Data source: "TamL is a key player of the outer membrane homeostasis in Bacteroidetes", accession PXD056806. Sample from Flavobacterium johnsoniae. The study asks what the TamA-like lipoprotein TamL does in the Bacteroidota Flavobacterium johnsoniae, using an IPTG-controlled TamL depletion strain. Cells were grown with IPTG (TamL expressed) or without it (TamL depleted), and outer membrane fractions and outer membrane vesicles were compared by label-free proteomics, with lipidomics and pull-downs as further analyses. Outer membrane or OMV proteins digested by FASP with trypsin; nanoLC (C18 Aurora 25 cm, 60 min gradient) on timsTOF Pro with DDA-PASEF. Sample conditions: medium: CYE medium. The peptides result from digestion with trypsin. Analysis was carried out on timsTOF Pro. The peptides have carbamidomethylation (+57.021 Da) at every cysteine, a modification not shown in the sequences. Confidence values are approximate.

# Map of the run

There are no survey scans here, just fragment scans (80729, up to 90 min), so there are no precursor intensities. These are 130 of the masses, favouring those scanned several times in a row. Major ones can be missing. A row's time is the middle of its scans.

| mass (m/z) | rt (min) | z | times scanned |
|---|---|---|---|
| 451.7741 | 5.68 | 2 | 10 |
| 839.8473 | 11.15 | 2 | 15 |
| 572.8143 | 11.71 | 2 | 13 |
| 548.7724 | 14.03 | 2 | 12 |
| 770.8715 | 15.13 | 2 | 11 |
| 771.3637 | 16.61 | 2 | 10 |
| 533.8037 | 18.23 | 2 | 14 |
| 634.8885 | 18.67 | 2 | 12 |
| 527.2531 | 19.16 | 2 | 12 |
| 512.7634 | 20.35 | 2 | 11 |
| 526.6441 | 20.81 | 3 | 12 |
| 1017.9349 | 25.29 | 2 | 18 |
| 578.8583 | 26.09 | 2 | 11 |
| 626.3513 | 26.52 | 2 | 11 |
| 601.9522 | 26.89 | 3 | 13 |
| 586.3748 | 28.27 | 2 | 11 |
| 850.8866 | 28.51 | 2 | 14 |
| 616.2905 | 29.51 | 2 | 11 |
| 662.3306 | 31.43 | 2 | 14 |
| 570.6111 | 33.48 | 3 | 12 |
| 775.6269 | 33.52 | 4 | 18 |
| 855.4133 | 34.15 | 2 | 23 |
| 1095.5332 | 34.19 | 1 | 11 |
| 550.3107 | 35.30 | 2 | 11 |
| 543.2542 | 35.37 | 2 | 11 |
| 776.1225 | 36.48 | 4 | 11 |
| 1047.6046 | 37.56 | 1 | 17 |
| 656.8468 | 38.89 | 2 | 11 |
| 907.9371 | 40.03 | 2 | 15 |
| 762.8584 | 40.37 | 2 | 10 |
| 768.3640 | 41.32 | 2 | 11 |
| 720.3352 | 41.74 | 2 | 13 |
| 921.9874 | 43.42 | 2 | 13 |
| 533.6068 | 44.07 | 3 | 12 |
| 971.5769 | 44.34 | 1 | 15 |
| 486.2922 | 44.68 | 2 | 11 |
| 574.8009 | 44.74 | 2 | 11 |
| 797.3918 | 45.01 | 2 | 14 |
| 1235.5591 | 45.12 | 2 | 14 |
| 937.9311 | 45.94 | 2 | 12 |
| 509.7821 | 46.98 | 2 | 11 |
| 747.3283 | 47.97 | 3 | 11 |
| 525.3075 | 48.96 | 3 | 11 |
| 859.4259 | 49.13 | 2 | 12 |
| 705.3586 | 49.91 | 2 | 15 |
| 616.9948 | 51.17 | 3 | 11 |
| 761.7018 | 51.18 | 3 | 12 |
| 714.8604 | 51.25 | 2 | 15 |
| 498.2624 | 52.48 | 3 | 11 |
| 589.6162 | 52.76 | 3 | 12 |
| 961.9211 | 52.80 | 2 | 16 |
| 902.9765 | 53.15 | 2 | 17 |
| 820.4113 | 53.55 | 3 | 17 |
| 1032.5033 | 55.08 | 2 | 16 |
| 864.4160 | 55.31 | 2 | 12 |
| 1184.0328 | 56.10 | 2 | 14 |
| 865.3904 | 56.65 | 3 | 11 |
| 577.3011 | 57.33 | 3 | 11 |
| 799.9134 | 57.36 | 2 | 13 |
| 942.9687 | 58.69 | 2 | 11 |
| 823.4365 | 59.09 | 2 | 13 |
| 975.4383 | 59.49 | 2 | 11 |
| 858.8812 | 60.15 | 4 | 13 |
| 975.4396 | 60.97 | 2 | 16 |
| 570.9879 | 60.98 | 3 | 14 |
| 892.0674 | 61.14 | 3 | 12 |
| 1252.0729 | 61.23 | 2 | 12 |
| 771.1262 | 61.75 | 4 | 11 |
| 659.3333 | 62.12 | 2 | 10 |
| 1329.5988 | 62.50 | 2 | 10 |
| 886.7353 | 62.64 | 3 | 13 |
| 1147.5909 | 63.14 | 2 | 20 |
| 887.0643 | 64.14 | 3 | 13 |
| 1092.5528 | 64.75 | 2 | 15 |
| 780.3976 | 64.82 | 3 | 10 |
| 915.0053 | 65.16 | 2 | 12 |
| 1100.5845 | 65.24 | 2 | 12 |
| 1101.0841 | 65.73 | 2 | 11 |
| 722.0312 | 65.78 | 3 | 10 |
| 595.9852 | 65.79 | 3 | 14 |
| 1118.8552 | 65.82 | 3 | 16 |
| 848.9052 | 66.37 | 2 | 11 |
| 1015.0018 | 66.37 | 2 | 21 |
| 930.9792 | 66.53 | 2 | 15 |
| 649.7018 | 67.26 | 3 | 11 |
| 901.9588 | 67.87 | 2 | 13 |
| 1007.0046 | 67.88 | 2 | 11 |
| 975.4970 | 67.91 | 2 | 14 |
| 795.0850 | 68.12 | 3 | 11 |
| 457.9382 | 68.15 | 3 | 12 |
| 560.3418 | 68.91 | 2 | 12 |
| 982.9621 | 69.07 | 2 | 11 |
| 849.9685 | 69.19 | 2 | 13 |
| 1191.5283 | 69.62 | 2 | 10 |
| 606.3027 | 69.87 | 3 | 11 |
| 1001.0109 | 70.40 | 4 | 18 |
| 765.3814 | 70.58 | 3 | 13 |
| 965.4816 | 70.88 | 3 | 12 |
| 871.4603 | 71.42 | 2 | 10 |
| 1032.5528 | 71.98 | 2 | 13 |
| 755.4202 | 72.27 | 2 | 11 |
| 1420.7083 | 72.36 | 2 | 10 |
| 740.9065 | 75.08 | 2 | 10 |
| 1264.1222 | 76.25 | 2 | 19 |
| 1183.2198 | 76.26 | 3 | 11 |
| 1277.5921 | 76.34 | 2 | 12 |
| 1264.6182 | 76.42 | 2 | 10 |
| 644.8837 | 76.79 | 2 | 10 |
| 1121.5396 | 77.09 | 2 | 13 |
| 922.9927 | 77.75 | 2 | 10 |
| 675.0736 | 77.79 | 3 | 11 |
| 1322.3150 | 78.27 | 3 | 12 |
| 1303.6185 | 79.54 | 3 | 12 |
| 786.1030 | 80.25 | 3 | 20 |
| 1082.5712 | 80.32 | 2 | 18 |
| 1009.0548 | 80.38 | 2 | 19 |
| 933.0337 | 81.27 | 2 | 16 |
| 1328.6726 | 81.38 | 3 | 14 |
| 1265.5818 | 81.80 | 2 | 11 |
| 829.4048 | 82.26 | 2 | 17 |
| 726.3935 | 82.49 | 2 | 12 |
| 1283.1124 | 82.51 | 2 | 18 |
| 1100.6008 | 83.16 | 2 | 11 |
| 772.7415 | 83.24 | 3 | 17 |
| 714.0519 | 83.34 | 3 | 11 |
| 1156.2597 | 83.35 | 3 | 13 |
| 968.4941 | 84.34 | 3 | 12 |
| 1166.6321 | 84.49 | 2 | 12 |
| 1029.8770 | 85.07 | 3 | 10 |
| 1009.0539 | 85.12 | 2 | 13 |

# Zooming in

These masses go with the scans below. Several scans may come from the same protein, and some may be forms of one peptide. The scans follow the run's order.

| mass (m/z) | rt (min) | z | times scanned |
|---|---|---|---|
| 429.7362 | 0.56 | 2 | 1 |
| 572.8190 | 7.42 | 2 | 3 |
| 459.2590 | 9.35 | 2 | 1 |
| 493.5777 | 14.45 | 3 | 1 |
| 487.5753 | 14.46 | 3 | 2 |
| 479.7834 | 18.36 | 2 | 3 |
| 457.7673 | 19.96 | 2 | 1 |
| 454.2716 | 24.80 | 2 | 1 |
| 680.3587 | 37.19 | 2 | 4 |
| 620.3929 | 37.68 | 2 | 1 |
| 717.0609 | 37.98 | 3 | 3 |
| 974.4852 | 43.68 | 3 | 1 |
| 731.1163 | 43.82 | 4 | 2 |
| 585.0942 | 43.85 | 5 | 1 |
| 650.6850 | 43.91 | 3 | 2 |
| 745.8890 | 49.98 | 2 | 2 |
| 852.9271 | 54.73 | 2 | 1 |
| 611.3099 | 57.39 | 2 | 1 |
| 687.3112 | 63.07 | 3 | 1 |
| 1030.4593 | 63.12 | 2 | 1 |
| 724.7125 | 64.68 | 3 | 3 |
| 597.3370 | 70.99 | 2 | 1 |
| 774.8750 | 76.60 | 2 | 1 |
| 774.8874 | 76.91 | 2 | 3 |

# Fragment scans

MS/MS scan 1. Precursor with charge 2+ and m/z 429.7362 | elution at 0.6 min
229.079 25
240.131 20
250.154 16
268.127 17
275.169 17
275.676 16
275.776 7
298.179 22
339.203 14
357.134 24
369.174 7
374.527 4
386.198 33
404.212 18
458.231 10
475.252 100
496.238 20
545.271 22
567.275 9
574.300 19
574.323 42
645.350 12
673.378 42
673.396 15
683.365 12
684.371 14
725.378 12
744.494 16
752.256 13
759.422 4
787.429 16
Fragment annotation:
m/z 268.127: b3-NH3
m/z 275.169: y2
m/z 386.198: y3-H2O
m/z 404.212: y3
m/z 458.231: y4-NH3
m/z 475.252: y4
m/z 567.275: b6-NH3
m/z 574.323: y5
m/z 673.396: y6
m/z 787.429: y7
Interpretation: ANVVAEQK, probability 0.99

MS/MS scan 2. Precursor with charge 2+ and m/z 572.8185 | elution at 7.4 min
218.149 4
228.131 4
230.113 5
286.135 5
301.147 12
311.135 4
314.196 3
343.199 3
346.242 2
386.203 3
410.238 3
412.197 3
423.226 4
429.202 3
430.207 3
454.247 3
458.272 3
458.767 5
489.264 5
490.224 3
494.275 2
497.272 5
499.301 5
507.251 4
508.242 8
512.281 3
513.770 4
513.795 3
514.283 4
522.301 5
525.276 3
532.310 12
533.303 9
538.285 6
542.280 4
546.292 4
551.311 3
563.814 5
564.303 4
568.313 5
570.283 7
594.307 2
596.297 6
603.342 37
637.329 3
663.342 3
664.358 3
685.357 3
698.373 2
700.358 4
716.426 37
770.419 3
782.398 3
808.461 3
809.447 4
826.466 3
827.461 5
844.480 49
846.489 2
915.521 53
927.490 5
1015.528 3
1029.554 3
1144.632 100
Fragment annotation:
m/z 218.149: y2
m/z 230.113: b2
m/z 301.147: b3
m/z 346.242: y3
m/z 386.203: int AADK
m/z 429.202: b4
m/z 458.272: y9 2+
m/z 522.301: y10 2+
m/z 525.276: b5-NH3
m/z 532.310: y5
m/z 563.814: precursor-H2O 2+
m/z 564.303: precursor-NH3 2+
m/z 596.297: b6-NH3
m/z 603.342: y6
m/z 716.426: y7
m/z 826.466: y8-H2O
m/z 827.461: y8-NH3
m/z 844.480: y8
m/z 915.521: y9
m/z 927.490: b9
m/z 1144.632: precursor
Interpretation: TQAQLAADKAK, probability 0.99

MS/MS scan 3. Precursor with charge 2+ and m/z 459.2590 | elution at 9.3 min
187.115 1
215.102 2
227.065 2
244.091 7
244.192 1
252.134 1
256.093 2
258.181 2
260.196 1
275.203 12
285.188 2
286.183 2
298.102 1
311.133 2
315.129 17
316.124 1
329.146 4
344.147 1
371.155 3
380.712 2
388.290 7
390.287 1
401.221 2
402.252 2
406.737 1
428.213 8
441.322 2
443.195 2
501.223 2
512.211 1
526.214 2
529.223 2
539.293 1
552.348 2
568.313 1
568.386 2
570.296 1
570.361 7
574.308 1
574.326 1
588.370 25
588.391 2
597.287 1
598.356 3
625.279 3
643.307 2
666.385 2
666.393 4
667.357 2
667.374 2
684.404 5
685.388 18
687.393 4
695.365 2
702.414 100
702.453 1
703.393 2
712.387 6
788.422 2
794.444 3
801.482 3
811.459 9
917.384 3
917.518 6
Fragment annotation: nothing assigned
Interpretation: no reliable match
Several fragments fit a peptide of similar m/z: DVNEALKK/2 at m/z 458.76, with b2 215.102, b3 329.146, y3 388.290, b5 529.223, y5 588.370, y6 702.414, y7 801.482

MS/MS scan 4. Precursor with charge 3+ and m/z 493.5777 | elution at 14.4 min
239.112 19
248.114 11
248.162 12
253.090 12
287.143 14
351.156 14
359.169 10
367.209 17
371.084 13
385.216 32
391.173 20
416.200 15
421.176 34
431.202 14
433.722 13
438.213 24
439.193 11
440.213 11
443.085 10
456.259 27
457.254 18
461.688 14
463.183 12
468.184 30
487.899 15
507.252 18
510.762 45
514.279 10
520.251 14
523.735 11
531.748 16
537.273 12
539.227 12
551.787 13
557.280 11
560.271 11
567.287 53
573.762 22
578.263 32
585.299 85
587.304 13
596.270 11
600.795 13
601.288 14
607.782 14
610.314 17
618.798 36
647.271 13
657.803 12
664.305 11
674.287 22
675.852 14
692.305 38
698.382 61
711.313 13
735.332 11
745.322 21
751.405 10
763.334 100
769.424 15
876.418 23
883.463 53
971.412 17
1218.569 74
Fragment annotation:
m/z 239.112: int HT
m/z 248.162: y2
m/z 367.209: y3-H2O
m/z 385.216: y3
m/z 391.173: b7 2+
m/z 433.722: y8-NH3 2+
m/z 439.193: int EAHT
m/z 456.259: y4
m/z 468.184: int TDHN
m/z 487.899: precursor-NH3 3+
m/z 510.762: y9 2+
m/z 567.287: y5-H2O
m/z 578.263: b5-H2O
m/z 585.299: y5
m/z 596.270: b5
m/z 607.782: b11-NH3 2+
m/z 618.798: y11 2+
m/z 657.803: b12-H2O 2+
m/z 692.305: b6-H2O
m/z 698.382: y6
m/z 751.405: y7-H2O
m/z 763.334: b7-H2O
m/z 769.424: y7
m/z 876.418: b8-H2O
m/z 883.463: y8
m/z 1218.569: y11-H2O
Interpretation: ELTDHNALEAHTK, probability 0.99

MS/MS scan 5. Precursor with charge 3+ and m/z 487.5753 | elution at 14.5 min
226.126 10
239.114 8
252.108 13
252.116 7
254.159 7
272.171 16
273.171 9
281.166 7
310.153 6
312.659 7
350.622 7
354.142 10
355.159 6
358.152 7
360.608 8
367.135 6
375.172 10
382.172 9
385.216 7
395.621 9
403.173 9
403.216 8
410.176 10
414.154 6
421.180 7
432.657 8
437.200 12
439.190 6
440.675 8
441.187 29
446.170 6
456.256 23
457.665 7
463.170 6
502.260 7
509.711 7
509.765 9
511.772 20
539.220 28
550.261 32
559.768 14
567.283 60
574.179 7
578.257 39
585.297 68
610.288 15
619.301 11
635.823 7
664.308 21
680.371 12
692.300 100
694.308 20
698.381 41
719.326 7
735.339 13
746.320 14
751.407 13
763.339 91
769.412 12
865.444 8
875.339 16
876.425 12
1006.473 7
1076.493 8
Relative to scan 4, this peptide measures about 18.01 Da lighter. Recurring here: scan 4's y3, y4, y5, y6 and y7. Moved by the same mass, divided by the ion's charge: that scan's b5 to 578.257, b7 2+ to 382.172.
Fragment annotation:
m/z 239.114: int HT
m/z 252.108: int HN
m/z 310.153: int AHT
m/z 354.142: int TDH
m/z 367.135: int DHN
m/z 382.172: b7 2+
m/z 385.216: y3
m/z 439.190: int EAHT
m/z 456.256: y4
m/z 550.261: a5
m/z 559.768: y10-NH3 2+
m/z 567.283: y5-H2O
m/z 578.257: b5
m/z 585.297: y5
m/z 610.288: y11-NH3 2+
m/z 664.308: a6
m/z 680.371: y6-H2O
m/z 692.300: b6
m/z 698.381: y6
m/z 735.339: a7
m/z 746.320: b7-NH3
m/z 751.407: y7-H2O
m/z 763.339: b7
m/z 769.412: y7
m/z 865.444: y8-H2O
m/z 876.425: b8
m/z 1076.493: b10
Interpretation: [-18.0106]-ELTDHNALEAHTK, probability 0.70; else something unlisted, probability 0.30

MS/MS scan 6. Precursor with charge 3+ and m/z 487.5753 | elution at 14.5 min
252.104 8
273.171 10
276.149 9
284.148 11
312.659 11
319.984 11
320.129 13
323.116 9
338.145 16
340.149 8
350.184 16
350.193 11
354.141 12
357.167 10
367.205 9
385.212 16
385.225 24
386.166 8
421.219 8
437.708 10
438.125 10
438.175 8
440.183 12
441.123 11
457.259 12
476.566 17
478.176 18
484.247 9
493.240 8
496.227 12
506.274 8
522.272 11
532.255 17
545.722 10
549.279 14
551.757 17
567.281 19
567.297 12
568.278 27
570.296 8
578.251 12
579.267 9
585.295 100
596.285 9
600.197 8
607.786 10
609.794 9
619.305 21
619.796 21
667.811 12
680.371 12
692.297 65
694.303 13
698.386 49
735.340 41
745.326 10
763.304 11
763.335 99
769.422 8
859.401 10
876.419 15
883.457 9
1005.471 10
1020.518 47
Against scan 4, the neutral mass is about 18.01 Da lighter. Recurring here: scan 4's y3, y5, y6, y7 and y8. Shifted by that mass, divided by the ion's charge: scan 4's b5 to 578.251, y11 2+ to 609.794.
Fragment annotation:
m/z 284.148: y5-H2O 2+
m/z 338.145: b6-NH3 2+
m/z 367.205: y3-H2O
m/z 385.212: y7 2+
m/z 385.225: y3
m/z 438.175: int DHNA
m/z 567.281: y5-H2O
m/z 568.278: y10 2+
m/z 578.251: b5
m/z 585.295: y5
m/z 609.794: y11 2+
m/z 680.371: y6-H2O
m/z 692.297: b6
m/z 698.386: y6
m/z 735.340: a7
m/z 745.326: b7-H2O
m/z 763.335: b7
m/z 769.422: y7
m/z 859.401: b8-NH3
m/z 876.419: b8
m/z 883.457: y8
m/z 1005.471: b9
m/z 1020.518: y9
Interpretation: ELT[-18.0106]DHNALEAHTK, probability 0.80; else something unlisted, probability 0.20

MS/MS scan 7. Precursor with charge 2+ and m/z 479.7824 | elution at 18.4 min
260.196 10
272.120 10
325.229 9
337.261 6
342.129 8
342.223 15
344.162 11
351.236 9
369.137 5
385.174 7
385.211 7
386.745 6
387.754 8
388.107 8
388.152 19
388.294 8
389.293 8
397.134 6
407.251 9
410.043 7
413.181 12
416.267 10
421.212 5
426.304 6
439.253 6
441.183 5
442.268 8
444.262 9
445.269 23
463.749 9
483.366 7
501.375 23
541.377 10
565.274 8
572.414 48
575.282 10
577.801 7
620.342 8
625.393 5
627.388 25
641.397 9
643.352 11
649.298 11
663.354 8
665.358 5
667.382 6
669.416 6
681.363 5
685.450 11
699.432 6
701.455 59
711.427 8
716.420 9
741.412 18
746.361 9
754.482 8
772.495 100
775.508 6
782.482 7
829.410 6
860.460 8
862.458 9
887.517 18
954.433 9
Fragment annotation:
m/z 260.196: y2
m/z 342.223: y6-H2O 2+
m/z 351.236: y6 2+
m/z 369.137: b4-H2O
m/z 385.211: int AEAL
m/z 386.745: y7 2+
m/z 388.294: y3
m/z 426.304: int ALKI
m/z 442.268: int EALK
m/z 444.262: y8 2+
m/z 483.366: y4-H2O
m/z 501.375: y4
m/z 572.414: y5
m/z 681.363: b7-H2O
m/z 701.455: y6
m/z 754.482: y7-H2O
m/z 772.495: y7
m/z 887.517: y8
Interpretation: ADAEALKIK, probability 0.99

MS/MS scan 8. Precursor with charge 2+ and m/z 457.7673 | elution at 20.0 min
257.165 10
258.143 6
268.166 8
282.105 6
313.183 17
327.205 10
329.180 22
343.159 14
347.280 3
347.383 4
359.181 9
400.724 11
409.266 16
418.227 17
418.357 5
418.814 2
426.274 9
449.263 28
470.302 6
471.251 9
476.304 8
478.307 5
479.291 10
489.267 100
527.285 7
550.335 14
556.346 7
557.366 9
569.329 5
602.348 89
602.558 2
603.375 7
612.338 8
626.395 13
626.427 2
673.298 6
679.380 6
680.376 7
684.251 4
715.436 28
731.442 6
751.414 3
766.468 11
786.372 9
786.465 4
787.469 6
Fragment annotation:
m/z 313.183: b3
m/z 329.180: y3-H2O
m/z 343.159: int AAEA
m/z 418.227: y4
m/z 426.274: b4
m/z 449.263: precursor-NH3 2+
m/z 471.251: y5-H2O
m/z 479.291: b5-H2O
m/z 489.267: y5
m/z 550.335: b6-H2O
m/z 602.348: y6
m/z 679.380: b7-H2O
m/z 715.436: y7
m/z 786.465: y8
Interpretation: QAIIAAEAK, probability 0.99

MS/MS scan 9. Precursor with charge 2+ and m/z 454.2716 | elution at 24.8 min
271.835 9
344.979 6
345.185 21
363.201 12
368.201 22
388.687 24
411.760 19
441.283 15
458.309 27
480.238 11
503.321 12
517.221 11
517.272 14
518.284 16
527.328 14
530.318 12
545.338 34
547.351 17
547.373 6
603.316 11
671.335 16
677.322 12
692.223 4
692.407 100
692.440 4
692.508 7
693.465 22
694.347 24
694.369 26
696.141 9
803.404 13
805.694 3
Fragment annotation:
m/z 363.201: b3
m/z 441.283: y4-NH3
m/z 458.309: y4
m/z 527.328: y5-H2O
m/z 545.338: y5
m/z 603.316: b6-NH3
m/z 692.407: y6
Interpretation: SKFSGIIR, probability 0.90

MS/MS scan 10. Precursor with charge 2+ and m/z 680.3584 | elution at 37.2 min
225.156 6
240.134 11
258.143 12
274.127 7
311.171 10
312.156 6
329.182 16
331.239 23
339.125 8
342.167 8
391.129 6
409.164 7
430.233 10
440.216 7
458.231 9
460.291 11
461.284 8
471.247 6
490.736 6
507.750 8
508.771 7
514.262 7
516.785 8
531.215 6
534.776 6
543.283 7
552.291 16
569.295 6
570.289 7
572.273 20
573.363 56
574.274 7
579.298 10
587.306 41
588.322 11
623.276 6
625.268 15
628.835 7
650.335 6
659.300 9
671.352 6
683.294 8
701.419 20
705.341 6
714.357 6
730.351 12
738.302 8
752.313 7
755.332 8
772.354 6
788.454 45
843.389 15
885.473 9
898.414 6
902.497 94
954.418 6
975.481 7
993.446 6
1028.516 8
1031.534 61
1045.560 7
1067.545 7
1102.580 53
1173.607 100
Fragment annotation:
m/z 240.134: b3-H2O
m/z 258.143: b3
m/z 311.171: b4-H2O
m/z 329.182: b4
m/z 331.239: y3
m/z 430.233: a5
m/z 440.216: b5-H2O
m/z 458.231: b5
m/z 507.750: y9-NH3 2+
m/z 543.283: y10-NH3 2+
m/z 572.273: b6
m/z 573.363: y5
m/z 587.306: y11 2+
m/z 659.300: b7
m/z 671.352: precursor-H2O 2+
m/z 701.419: y6
m/z 788.454: y7
m/z 885.473: y8-NH3
m/z 902.497: y8
m/z 1031.534: y9
m/z 1102.580: y10
m/z 1173.607: y11
Interpretation: SVAAENSQLEALK, probability 0.99

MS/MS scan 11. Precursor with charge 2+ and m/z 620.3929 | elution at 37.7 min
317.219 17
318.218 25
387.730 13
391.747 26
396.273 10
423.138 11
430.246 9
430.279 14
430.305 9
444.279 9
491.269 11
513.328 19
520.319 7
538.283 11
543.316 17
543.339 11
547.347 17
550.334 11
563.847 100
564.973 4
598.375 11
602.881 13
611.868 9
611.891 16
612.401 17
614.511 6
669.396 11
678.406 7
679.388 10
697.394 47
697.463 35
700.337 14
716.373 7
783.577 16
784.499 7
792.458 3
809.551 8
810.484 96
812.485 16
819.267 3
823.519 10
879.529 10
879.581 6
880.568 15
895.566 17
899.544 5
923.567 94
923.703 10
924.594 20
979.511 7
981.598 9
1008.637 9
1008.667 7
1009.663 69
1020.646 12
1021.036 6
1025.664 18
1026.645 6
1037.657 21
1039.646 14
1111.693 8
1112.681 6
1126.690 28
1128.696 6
Fragment annotation:
m/z 317.219: y3
m/z 430.305: y4
m/z 547.347: b10 2+
m/z 550.334: b5-H2O
m/z 563.847: y10 2+
m/z 611.891: precursor-NH3 2+
m/z 810.484: b7
m/z 923.567: b8
m/z 1126.690: y10
Interpretation: LVQARNKIIGK, probability 0.65; else something unlisted, probability 0.35

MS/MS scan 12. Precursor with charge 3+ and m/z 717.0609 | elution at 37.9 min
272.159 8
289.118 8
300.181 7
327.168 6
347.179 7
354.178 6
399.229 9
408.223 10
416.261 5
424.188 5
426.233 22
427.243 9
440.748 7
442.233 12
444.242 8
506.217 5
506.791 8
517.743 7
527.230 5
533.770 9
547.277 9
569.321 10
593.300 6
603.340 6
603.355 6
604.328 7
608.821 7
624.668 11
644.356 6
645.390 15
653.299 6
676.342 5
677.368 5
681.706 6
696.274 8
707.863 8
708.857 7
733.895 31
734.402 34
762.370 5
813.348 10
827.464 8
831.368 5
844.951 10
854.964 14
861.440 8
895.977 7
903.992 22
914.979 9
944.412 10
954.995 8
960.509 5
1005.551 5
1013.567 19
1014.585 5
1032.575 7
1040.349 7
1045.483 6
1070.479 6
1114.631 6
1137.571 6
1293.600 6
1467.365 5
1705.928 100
Fragment annotation:
m/z 272.159: int AVT
m/z 354.178: int PQQ
m/z 426.233: b5-H2O
m/z 444.242: b5
m/z 506.791: y10 2+
m/z 593.300: int PAAPQQ
m/z 603.340: y6
m/z 733.895: y14 2+
m/z 734.402: y14 2+ iso1
m/z 827.464: y8-NH3
m/z 844.951: y17-NH3 2+
m/z 903.992: y18 2+
m/z 1137.571: b12
m/z 1705.928: y17
Interpretation: AAVTTPAAPQQTPAQLAADKAK, probability 0.60; else something unlisted, probability 0.40

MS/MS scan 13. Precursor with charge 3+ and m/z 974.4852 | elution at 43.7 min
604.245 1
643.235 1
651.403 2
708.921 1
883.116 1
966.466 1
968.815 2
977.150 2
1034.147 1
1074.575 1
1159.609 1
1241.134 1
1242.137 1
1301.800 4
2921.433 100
Fragment annotation:
m/z 604.245: b4
m/z 651.403: y12 2+
m/z 708.921: y13 2+
m/z 968.815: precursor-NH3 3+
m/z 1159.609: y22 2+
m/z 1241.134: y23 2+
m/z 1301.800: y12
m/z 2921.433: precursor
Interpretation: NYYYGDDDEGSIIDPSRPKPVPAKPK, probability 0.60; else something unlisted, probability 0.40

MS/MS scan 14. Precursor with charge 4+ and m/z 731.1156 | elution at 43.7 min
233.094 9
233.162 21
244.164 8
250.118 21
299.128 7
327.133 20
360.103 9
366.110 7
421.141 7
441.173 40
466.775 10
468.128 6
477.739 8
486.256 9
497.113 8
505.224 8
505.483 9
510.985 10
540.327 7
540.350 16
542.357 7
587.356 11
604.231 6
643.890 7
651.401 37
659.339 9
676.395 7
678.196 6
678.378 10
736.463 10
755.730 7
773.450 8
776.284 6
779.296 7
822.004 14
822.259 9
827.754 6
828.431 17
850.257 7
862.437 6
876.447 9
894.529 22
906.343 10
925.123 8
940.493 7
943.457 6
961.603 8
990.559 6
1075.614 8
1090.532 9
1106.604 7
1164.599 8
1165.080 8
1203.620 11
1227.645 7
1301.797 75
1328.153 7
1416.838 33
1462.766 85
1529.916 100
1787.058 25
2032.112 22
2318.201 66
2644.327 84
Fragment annotation:
m/z 244.164: y2
m/z 250.118: a2
m/z 327.133: int YY
m/z 360.103: int DDE
m/z 441.173: b3
m/z 540.350: y5
m/z 604.231: b4
m/z 651.401: y12 2+
m/z 736.463: y7
m/z 776.284: b6
m/z 822.004: y15 2+
m/z 827.754: y23 3+
m/z 961.603: y9
m/z 1301.797: y12
m/z 1416.838: y13
m/z 1529.916: y14
m/z 1787.058: y17
m/z 2318.201: y22
m/z 2644.327: y24
Interpretation: NYYYGDDDEGSIIDPSRPKPVPAKPK, probability 0.99

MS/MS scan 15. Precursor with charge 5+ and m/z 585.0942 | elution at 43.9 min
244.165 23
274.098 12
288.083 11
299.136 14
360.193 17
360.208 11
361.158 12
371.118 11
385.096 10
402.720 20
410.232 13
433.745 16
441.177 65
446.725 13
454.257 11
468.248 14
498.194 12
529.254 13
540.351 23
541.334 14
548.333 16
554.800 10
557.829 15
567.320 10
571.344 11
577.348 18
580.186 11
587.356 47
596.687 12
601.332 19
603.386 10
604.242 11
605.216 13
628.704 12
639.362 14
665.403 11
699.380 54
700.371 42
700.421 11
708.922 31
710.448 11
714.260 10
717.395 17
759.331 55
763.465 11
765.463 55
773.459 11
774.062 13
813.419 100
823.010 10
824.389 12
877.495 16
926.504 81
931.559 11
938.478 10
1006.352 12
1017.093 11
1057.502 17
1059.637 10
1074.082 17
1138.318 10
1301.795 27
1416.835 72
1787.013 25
Same neutral mass as scan 14, at another charge and at about the same time. The peaks in common include that scan's b3, b4, y2, y5, y12 and y13.
Fragment annotation:
m/z 244.165: y2
m/z 288.083: int GDD
m/z 441.177: b3
m/z 540.351: y5
m/z 548.333: y15 3+
m/z 577.348: y16 3+
m/z 604.242: b4
m/z 639.362: y18 3+
m/z 708.922: y13 2+
m/z 765.463: y14 2+
m/z 1006.352: b8
m/z 1301.795: y12
m/z 1416.835: y13
Interpretation: NYYYGDDDEGSIIDPSRPKPVPAKPK, probability 0.90

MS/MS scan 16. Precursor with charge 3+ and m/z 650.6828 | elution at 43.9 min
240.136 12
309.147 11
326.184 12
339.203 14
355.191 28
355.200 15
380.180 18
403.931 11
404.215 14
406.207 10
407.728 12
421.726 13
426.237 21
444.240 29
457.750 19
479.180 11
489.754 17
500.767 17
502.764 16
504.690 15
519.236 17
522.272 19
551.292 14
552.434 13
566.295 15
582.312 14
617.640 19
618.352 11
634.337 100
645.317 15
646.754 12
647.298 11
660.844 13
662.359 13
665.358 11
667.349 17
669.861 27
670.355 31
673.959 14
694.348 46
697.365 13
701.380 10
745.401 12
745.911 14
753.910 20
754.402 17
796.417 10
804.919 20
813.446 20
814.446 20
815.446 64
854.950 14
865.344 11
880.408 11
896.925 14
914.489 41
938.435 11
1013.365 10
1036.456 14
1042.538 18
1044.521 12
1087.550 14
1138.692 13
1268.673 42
Fragment annotation:
m/z 240.136: int PAA
m/z 404.215: y4
m/z 426.237: b5-H2O
m/z 444.240: b5
m/z 457.750: y9 2+
m/z 634.337: y12 2+
m/z 660.844: y13-H2O 2+
m/z 665.358: b8-H2O
m/z 669.861: y13 2+
m/z 745.401: y15-NH3 2+
m/z 753.910: y15 2+
m/z 796.417: y8-NH3
m/z 813.446: y8
m/z 814.446: y8 iso1
m/z 854.950: y17 2+
m/z 914.489: y9
m/z 1042.538: y10
Interpretation: AAVTTPAAPQQTPAQLAADK, probability 0.90

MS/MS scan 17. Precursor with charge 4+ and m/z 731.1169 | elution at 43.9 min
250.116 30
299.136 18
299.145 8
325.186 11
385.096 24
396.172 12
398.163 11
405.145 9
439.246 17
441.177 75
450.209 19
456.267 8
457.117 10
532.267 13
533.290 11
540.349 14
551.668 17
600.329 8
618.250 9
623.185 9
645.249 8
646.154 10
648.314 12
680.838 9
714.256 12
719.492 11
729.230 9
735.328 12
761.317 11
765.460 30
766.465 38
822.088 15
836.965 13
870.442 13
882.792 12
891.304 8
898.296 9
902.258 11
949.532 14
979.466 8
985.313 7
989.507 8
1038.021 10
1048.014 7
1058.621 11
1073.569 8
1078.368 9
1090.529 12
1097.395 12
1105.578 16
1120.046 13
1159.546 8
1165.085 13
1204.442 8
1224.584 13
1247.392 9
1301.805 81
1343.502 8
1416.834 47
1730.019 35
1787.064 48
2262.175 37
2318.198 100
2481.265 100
Same neutral mass as scan 15, at another charge and at about the same time. Shared peaks include that scan's b3, y5, y12, y13 and y14 2+.
Fragment annotation:
m/z 250.116: a2
m/z 441.177: b3
m/z 540.349: y5
m/z 765.460: y14 2+
m/z 1073.569: y20 2+
m/z 1301.805: y12
m/z 1416.834: y13
m/z 1730.019: y16
m/z 1787.064: y17
m/z 2318.198: y22
m/z 2481.265: y23
Interpretation: NYYYGDDDEGSIIDPSRPKPVPAKPK, probability 0.90

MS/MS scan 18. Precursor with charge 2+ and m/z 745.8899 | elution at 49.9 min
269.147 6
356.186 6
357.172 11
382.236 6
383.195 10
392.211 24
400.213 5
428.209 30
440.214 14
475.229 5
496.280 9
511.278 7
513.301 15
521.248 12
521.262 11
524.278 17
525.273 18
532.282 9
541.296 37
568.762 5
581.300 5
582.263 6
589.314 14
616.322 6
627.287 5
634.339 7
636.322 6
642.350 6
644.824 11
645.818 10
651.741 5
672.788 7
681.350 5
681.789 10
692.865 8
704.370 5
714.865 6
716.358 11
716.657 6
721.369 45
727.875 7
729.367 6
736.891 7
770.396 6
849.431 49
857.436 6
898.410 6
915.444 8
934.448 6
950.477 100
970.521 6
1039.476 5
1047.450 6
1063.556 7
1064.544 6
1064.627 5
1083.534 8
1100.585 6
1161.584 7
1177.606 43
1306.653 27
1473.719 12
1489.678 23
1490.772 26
Fragment annotation:
m/z 392.211: y4
m/z 428.209: b4
m/z 513.301: a5
m/z 521.262: y5
m/z 524.278: b5-NH3
m/z 532.282: y10 2+
m/z 541.296: b5
m/z 589.314: y11 2+
m/z 616.322: y6-H2O
m/z 634.339: y6
m/z 642.350: b6
m/z 644.824: y12-H2O 2+
m/z 721.369: y7
m/z 736.891: precursor-H2O 2+
m/z 770.396: b7
m/z 849.431: y8
m/z 857.436: b8
m/z 950.477: y9
m/z 970.521: b9
m/z 1063.556: y10
m/z 1177.606: y11
m/z 1306.653: y12
m/z 1490.772: precursor
Interpretation: AIENLTQSIEGTSK, probability 0.99

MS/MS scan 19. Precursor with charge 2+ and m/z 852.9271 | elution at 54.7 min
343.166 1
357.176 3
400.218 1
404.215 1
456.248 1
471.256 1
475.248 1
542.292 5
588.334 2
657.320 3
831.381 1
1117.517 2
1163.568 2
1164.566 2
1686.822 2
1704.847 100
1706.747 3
Fragment annotation:
m/z 400.218: b4
m/z 404.215: y4
m/z 471.256: b5
m/z 475.248: y5
m/z 542.292: b6
m/z 588.334: y6
m/z 657.320: b7
m/z 1117.517: b11
m/z 1163.568: y11
m/z 1164.566: y11 iso1
m/z 1704.847: precursor
Interpretation: AKAEAADMESILAADAK, probability 0.90

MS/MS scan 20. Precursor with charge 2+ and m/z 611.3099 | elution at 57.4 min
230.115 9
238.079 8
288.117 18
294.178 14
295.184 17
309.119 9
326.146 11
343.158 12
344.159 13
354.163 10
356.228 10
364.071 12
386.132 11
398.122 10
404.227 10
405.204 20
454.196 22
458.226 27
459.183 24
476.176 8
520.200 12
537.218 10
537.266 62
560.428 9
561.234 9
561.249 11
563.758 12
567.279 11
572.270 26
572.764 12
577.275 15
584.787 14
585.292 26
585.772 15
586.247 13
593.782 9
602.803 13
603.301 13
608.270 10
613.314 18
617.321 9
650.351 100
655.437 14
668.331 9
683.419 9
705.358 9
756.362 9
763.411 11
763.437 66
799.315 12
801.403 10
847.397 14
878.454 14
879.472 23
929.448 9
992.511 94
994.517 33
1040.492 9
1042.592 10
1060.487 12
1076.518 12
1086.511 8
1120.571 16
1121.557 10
Fragment annotation:
m/z 230.115: b2
m/z 294.178: y2
m/z 326.146: b3-H2O
m/z 344.159: b3
m/z 404.227: y3-H2O
m/z 459.183: b4
m/z 537.266: y4
m/z 572.270: b5
m/z 602.803: precursor-NH3 2+
m/z 603.301: precursor-NH3 2+ iso1
m/z 650.351: y5
m/z 668.331: b6-NH3
m/z 763.437: y6
m/z 878.454: y7
m/z 992.511: y8
m/z 1120.571: y9
Interpretation: TQNDLLDQFK, probability 0.99

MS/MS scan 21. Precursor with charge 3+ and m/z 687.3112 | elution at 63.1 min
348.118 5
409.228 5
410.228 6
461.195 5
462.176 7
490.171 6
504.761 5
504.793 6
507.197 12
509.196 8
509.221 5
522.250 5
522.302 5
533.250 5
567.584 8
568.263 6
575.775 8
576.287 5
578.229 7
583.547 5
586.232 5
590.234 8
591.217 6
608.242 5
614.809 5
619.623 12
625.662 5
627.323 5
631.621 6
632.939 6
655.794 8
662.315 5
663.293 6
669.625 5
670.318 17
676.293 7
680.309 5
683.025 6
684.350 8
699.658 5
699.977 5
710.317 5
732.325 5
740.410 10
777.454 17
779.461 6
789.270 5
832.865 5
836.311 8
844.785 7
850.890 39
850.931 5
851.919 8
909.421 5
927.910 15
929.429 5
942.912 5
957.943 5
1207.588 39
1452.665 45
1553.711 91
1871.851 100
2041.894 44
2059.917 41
Fragment annotation:
m/z 490.171: b5-NH3
m/z 507.197: b5
m/z 522.302: y4
m/z 575.775: y10 2+
m/z 590.234: b6-H2O
m/z 591.217: b6-NH3
m/z 608.242: b6
m/z 740.410: y6
m/z 836.311: b8-NH3
m/z 850.890: y15 2+
m/z 927.910: y17-NH3 2+
m/z 1207.588: y11
m/z 1452.665: y13
m/z 1553.711: y14
m/z 1871.851: y17
m/z 2059.917: precursor
Interpretation: GMGNFTNMGGSHEFAIAYR, probability 0.90

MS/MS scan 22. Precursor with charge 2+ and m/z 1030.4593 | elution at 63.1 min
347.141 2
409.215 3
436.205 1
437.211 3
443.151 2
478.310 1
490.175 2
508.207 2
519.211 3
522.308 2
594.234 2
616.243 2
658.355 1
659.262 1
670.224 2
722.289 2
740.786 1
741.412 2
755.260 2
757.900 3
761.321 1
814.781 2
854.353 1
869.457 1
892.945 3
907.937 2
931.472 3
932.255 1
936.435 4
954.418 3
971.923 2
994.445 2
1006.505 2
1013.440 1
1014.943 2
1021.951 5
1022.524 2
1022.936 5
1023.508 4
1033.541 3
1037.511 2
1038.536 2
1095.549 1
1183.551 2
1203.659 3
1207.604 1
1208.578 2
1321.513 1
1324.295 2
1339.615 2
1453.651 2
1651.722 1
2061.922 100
Fragment annotation:
m/z 409.215: y3
m/z 490.175: b5-NH3
m/z 522.308: y4
m/z 722.289: b7
m/z 869.457: y7
m/z 907.937: y16 2+
m/z 936.435: y17 2+
m/z 1006.505: y8
m/z 1021.951: precursor-NH3 2+
m/z 1207.604: y11
m/z 1651.722: b16
Interpretation: GMGNFTNMGGSHEFAIAYR, probability 0.90

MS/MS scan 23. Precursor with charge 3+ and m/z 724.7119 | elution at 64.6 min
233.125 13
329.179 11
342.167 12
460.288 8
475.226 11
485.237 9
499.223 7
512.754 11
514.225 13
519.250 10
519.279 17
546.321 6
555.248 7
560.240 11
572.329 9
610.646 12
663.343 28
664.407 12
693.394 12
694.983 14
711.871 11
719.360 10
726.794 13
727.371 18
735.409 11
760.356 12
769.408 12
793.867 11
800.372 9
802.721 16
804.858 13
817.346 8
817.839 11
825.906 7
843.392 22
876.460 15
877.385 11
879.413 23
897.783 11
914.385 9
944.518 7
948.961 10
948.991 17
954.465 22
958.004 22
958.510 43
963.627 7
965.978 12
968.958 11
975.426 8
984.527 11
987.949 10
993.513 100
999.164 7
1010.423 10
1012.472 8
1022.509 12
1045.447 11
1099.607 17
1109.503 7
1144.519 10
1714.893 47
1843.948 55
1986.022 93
Relative to scan 10, the neutral mass is about 812.41 Da heavier. The peaks in common include scan 10's b4. Moved by the same mass, divided by the ion's charge: that scan's y8 to 1714.893 (y16 here), y9 to 1843.948 (y17 here), y11 to 1986.022 (y19 here), y11 2+ to 993.513 (y19 2+ here).
Fragment annotation:
m/z 329.179: b4
m/z 519.250: y5
m/z 555.248: b6-NH3
m/z 572.329: y11 2+
m/z 693.394: y13 2+
m/z 948.991: y18-H2O 2+
m/z 958.004: y18 2+
m/z 958.510: y18 2+ iso1
m/z 984.527: y19-H2O 2+
m/z 993.513: y19 2+
m/z 1012.472: b10-NH3
m/z 1714.893: y16
m/z 1843.948: y17
m/z 1986.022: y19
Interpretation: SVAAENSQLEALKAQLADASR, probability 0.90

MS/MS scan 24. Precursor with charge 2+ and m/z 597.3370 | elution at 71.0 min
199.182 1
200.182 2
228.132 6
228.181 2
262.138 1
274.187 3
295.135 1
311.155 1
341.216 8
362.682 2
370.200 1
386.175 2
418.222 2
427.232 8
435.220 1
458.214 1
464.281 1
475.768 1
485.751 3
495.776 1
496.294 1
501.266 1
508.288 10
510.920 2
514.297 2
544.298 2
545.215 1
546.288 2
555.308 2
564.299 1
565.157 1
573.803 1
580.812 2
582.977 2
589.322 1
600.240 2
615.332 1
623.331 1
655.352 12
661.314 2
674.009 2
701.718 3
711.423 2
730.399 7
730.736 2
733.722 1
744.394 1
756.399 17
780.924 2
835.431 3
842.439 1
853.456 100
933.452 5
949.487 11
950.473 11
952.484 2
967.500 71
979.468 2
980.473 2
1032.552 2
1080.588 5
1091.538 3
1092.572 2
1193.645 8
Fragment annotation:
m/z 199.182: a2
m/z 274.187: y2
m/z 341.216: b3
m/z 418.222: y7-H2O 2+
m/z 427.232: y7 2+
m/z 508.288: y4
m/z 655.352: y5
m/z 756.399: y6
m/z 853.456: y7
m/z 949.487: y8-H2O
m/z 950.473: y8-NH3
m/z 967.500: y8
m/z 1080.588: y9
Interpretation: LINPTFSFVR, probability 0.99

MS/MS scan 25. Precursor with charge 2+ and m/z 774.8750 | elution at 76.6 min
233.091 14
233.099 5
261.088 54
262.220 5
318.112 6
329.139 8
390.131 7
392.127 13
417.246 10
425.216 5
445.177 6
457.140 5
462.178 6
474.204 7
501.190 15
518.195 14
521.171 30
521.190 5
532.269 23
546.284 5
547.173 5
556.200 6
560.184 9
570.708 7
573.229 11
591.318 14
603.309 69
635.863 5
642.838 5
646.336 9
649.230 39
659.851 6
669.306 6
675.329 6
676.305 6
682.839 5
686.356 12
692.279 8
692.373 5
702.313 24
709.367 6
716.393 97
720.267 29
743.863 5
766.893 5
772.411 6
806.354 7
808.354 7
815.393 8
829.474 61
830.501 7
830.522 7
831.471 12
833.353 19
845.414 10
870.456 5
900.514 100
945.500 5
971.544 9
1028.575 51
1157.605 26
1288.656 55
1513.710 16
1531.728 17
Fragment annotation:
m/z 233.099: a2
m/z 261.088: b2
m/z 318.112: int MEG
m/z 390.131: int EME
m/z 392.127: b3
m/z 417.246: y3
m/z 521.171: b4
m/z 532.269: y4
m/z 560.184: b5-H2O
m/z 603.309: y5
m/z 649.230: b6
m/z 716.393: y6
m/z 720.267: b7
m/z 829.474: y7
m/z 833.353: b8
m/z 900.514: y8
m/z 971.544: y9
m/z 1028.575: y10
m/z 1157.605: y11
m/z 1288.656: y12
Interpretation: MEMEGAALLADLER, probability 0.99

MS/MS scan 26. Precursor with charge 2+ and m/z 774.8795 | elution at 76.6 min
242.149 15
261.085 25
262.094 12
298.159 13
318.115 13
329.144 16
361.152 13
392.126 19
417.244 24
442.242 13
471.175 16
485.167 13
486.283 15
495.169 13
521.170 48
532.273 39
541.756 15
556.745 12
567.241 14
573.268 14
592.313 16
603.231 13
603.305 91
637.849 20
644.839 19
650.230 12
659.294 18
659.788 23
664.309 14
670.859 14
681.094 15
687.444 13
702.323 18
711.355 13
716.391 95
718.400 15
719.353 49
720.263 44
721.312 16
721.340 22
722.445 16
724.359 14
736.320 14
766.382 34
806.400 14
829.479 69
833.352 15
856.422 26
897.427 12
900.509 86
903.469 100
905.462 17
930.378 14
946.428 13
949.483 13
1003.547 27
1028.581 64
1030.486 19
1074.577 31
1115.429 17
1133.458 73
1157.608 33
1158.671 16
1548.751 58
Same precursor as scan 25 and at about the same time. Recurring here: scan 25's y3, y4, y5, y6, y7, y8, y10 and y11.
Fragment annotation:
m/z 261.085: b2
m/z 329.144: int EGAA
m/z 392.126: b3
m/z 417.244: y3
m/z 442.242: y8-NH3 2+
m/z 486.283: y9 2+
m/z 521.170: b4
m/z 532.273: y4
m/z 603.305: y5
m/z 644.839: y12 2+
m/z 716.391: y6
m/z 720.263: b7
m/z 829.479: y7
m/z 833.352: b8
m/z 900.509: y8
m/z 946.428: b9
m/z 1028.581: y10
m/z 1157.608: y11
Interpretation: MEMEGAALLADLER, probability 0.90

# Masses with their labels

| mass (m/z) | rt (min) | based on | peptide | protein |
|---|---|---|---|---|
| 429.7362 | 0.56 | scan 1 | ANVVAEQK | sprD |
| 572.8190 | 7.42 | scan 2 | TQAQLAADKAK | sprD |
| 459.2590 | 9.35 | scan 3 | unassigned | - |
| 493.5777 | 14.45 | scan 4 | ELTDHNALEAHTK | Predicted Fe2+/Mn2+ transporter, VIT1/CCC1 family (A0A1M5W8G7) |
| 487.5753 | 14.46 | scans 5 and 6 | ELT[-18.0106]DHNALEAHTK (uncertain) | Predicted Fe2+/Mn2+ transporter, VIT1/CCC1 family (A0A1M5W8G7), if the peptide is right |
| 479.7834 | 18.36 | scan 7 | ADAEALKIK | sprD |
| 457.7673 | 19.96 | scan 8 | QAIIAAEAK | sprD |
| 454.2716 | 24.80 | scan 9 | SKFSGIIR | sprD |
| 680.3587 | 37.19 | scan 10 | SVAAENSQLEALK | sprD |
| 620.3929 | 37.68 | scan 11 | LVQARNKIIGK (uncertain) | HRNR of Homo sapiens, a contaminant, if the peptide is right |
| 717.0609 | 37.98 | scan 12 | AAVTTPAAPQQTPAQLAADKAK (uncertain) | sprD, if the peptide is right |
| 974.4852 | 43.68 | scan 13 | NYYYGDDDEGSIIDPSRPKPVPAKPK (uncertain) | sprD, if the peptide is right |
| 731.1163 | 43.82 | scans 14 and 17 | NYYYGDDDEGSIIDPSRPKPVPAKPK | sprD |
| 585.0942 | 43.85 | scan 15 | NYYYGDDDEGSIIDPSRPKPVPAKPK | sprD |
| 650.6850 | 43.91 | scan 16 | AAVTTPAAPQQTPAQLAADK | sprD |
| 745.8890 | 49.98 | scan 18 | AIENLTQSIEGTSK | sprD |
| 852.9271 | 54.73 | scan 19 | AKAEAADMESILAADAK | sprD |
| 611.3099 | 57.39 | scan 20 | TQNDLLDQFK | sprD |
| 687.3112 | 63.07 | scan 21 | GMGNFTNMGGSHEFAIAYR | sprD |
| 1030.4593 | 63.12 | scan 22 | GMGNFTNMGGSHEFAIAYR | sprD |
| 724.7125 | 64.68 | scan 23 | SVAAENSQLEALKAQLADASR | sprD |
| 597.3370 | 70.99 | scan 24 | LINPTFSFVR | sprD |
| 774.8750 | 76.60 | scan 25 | MEMEGAALLADLER | sprD |
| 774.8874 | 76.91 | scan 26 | MEMEGAALLADLER | sprD |

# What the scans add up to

- Scans 1, 2, 7, 8, 9, 10, 14, 15, 16, 17, 18, 19, 20, 21, 22, 23, 24, 25 and 26: 15 peptides of SprD (sprD, A1E5U4). These scans cover residues 45-54, 220-227, 282-300, 305-330, 390-398, 415-422, 473-483, 511-530, 646-662, 732-740, 1306-1329, 1362-1382 and 1427-1440 of its 1588 residues. Scans 12 and 13 may belong here too.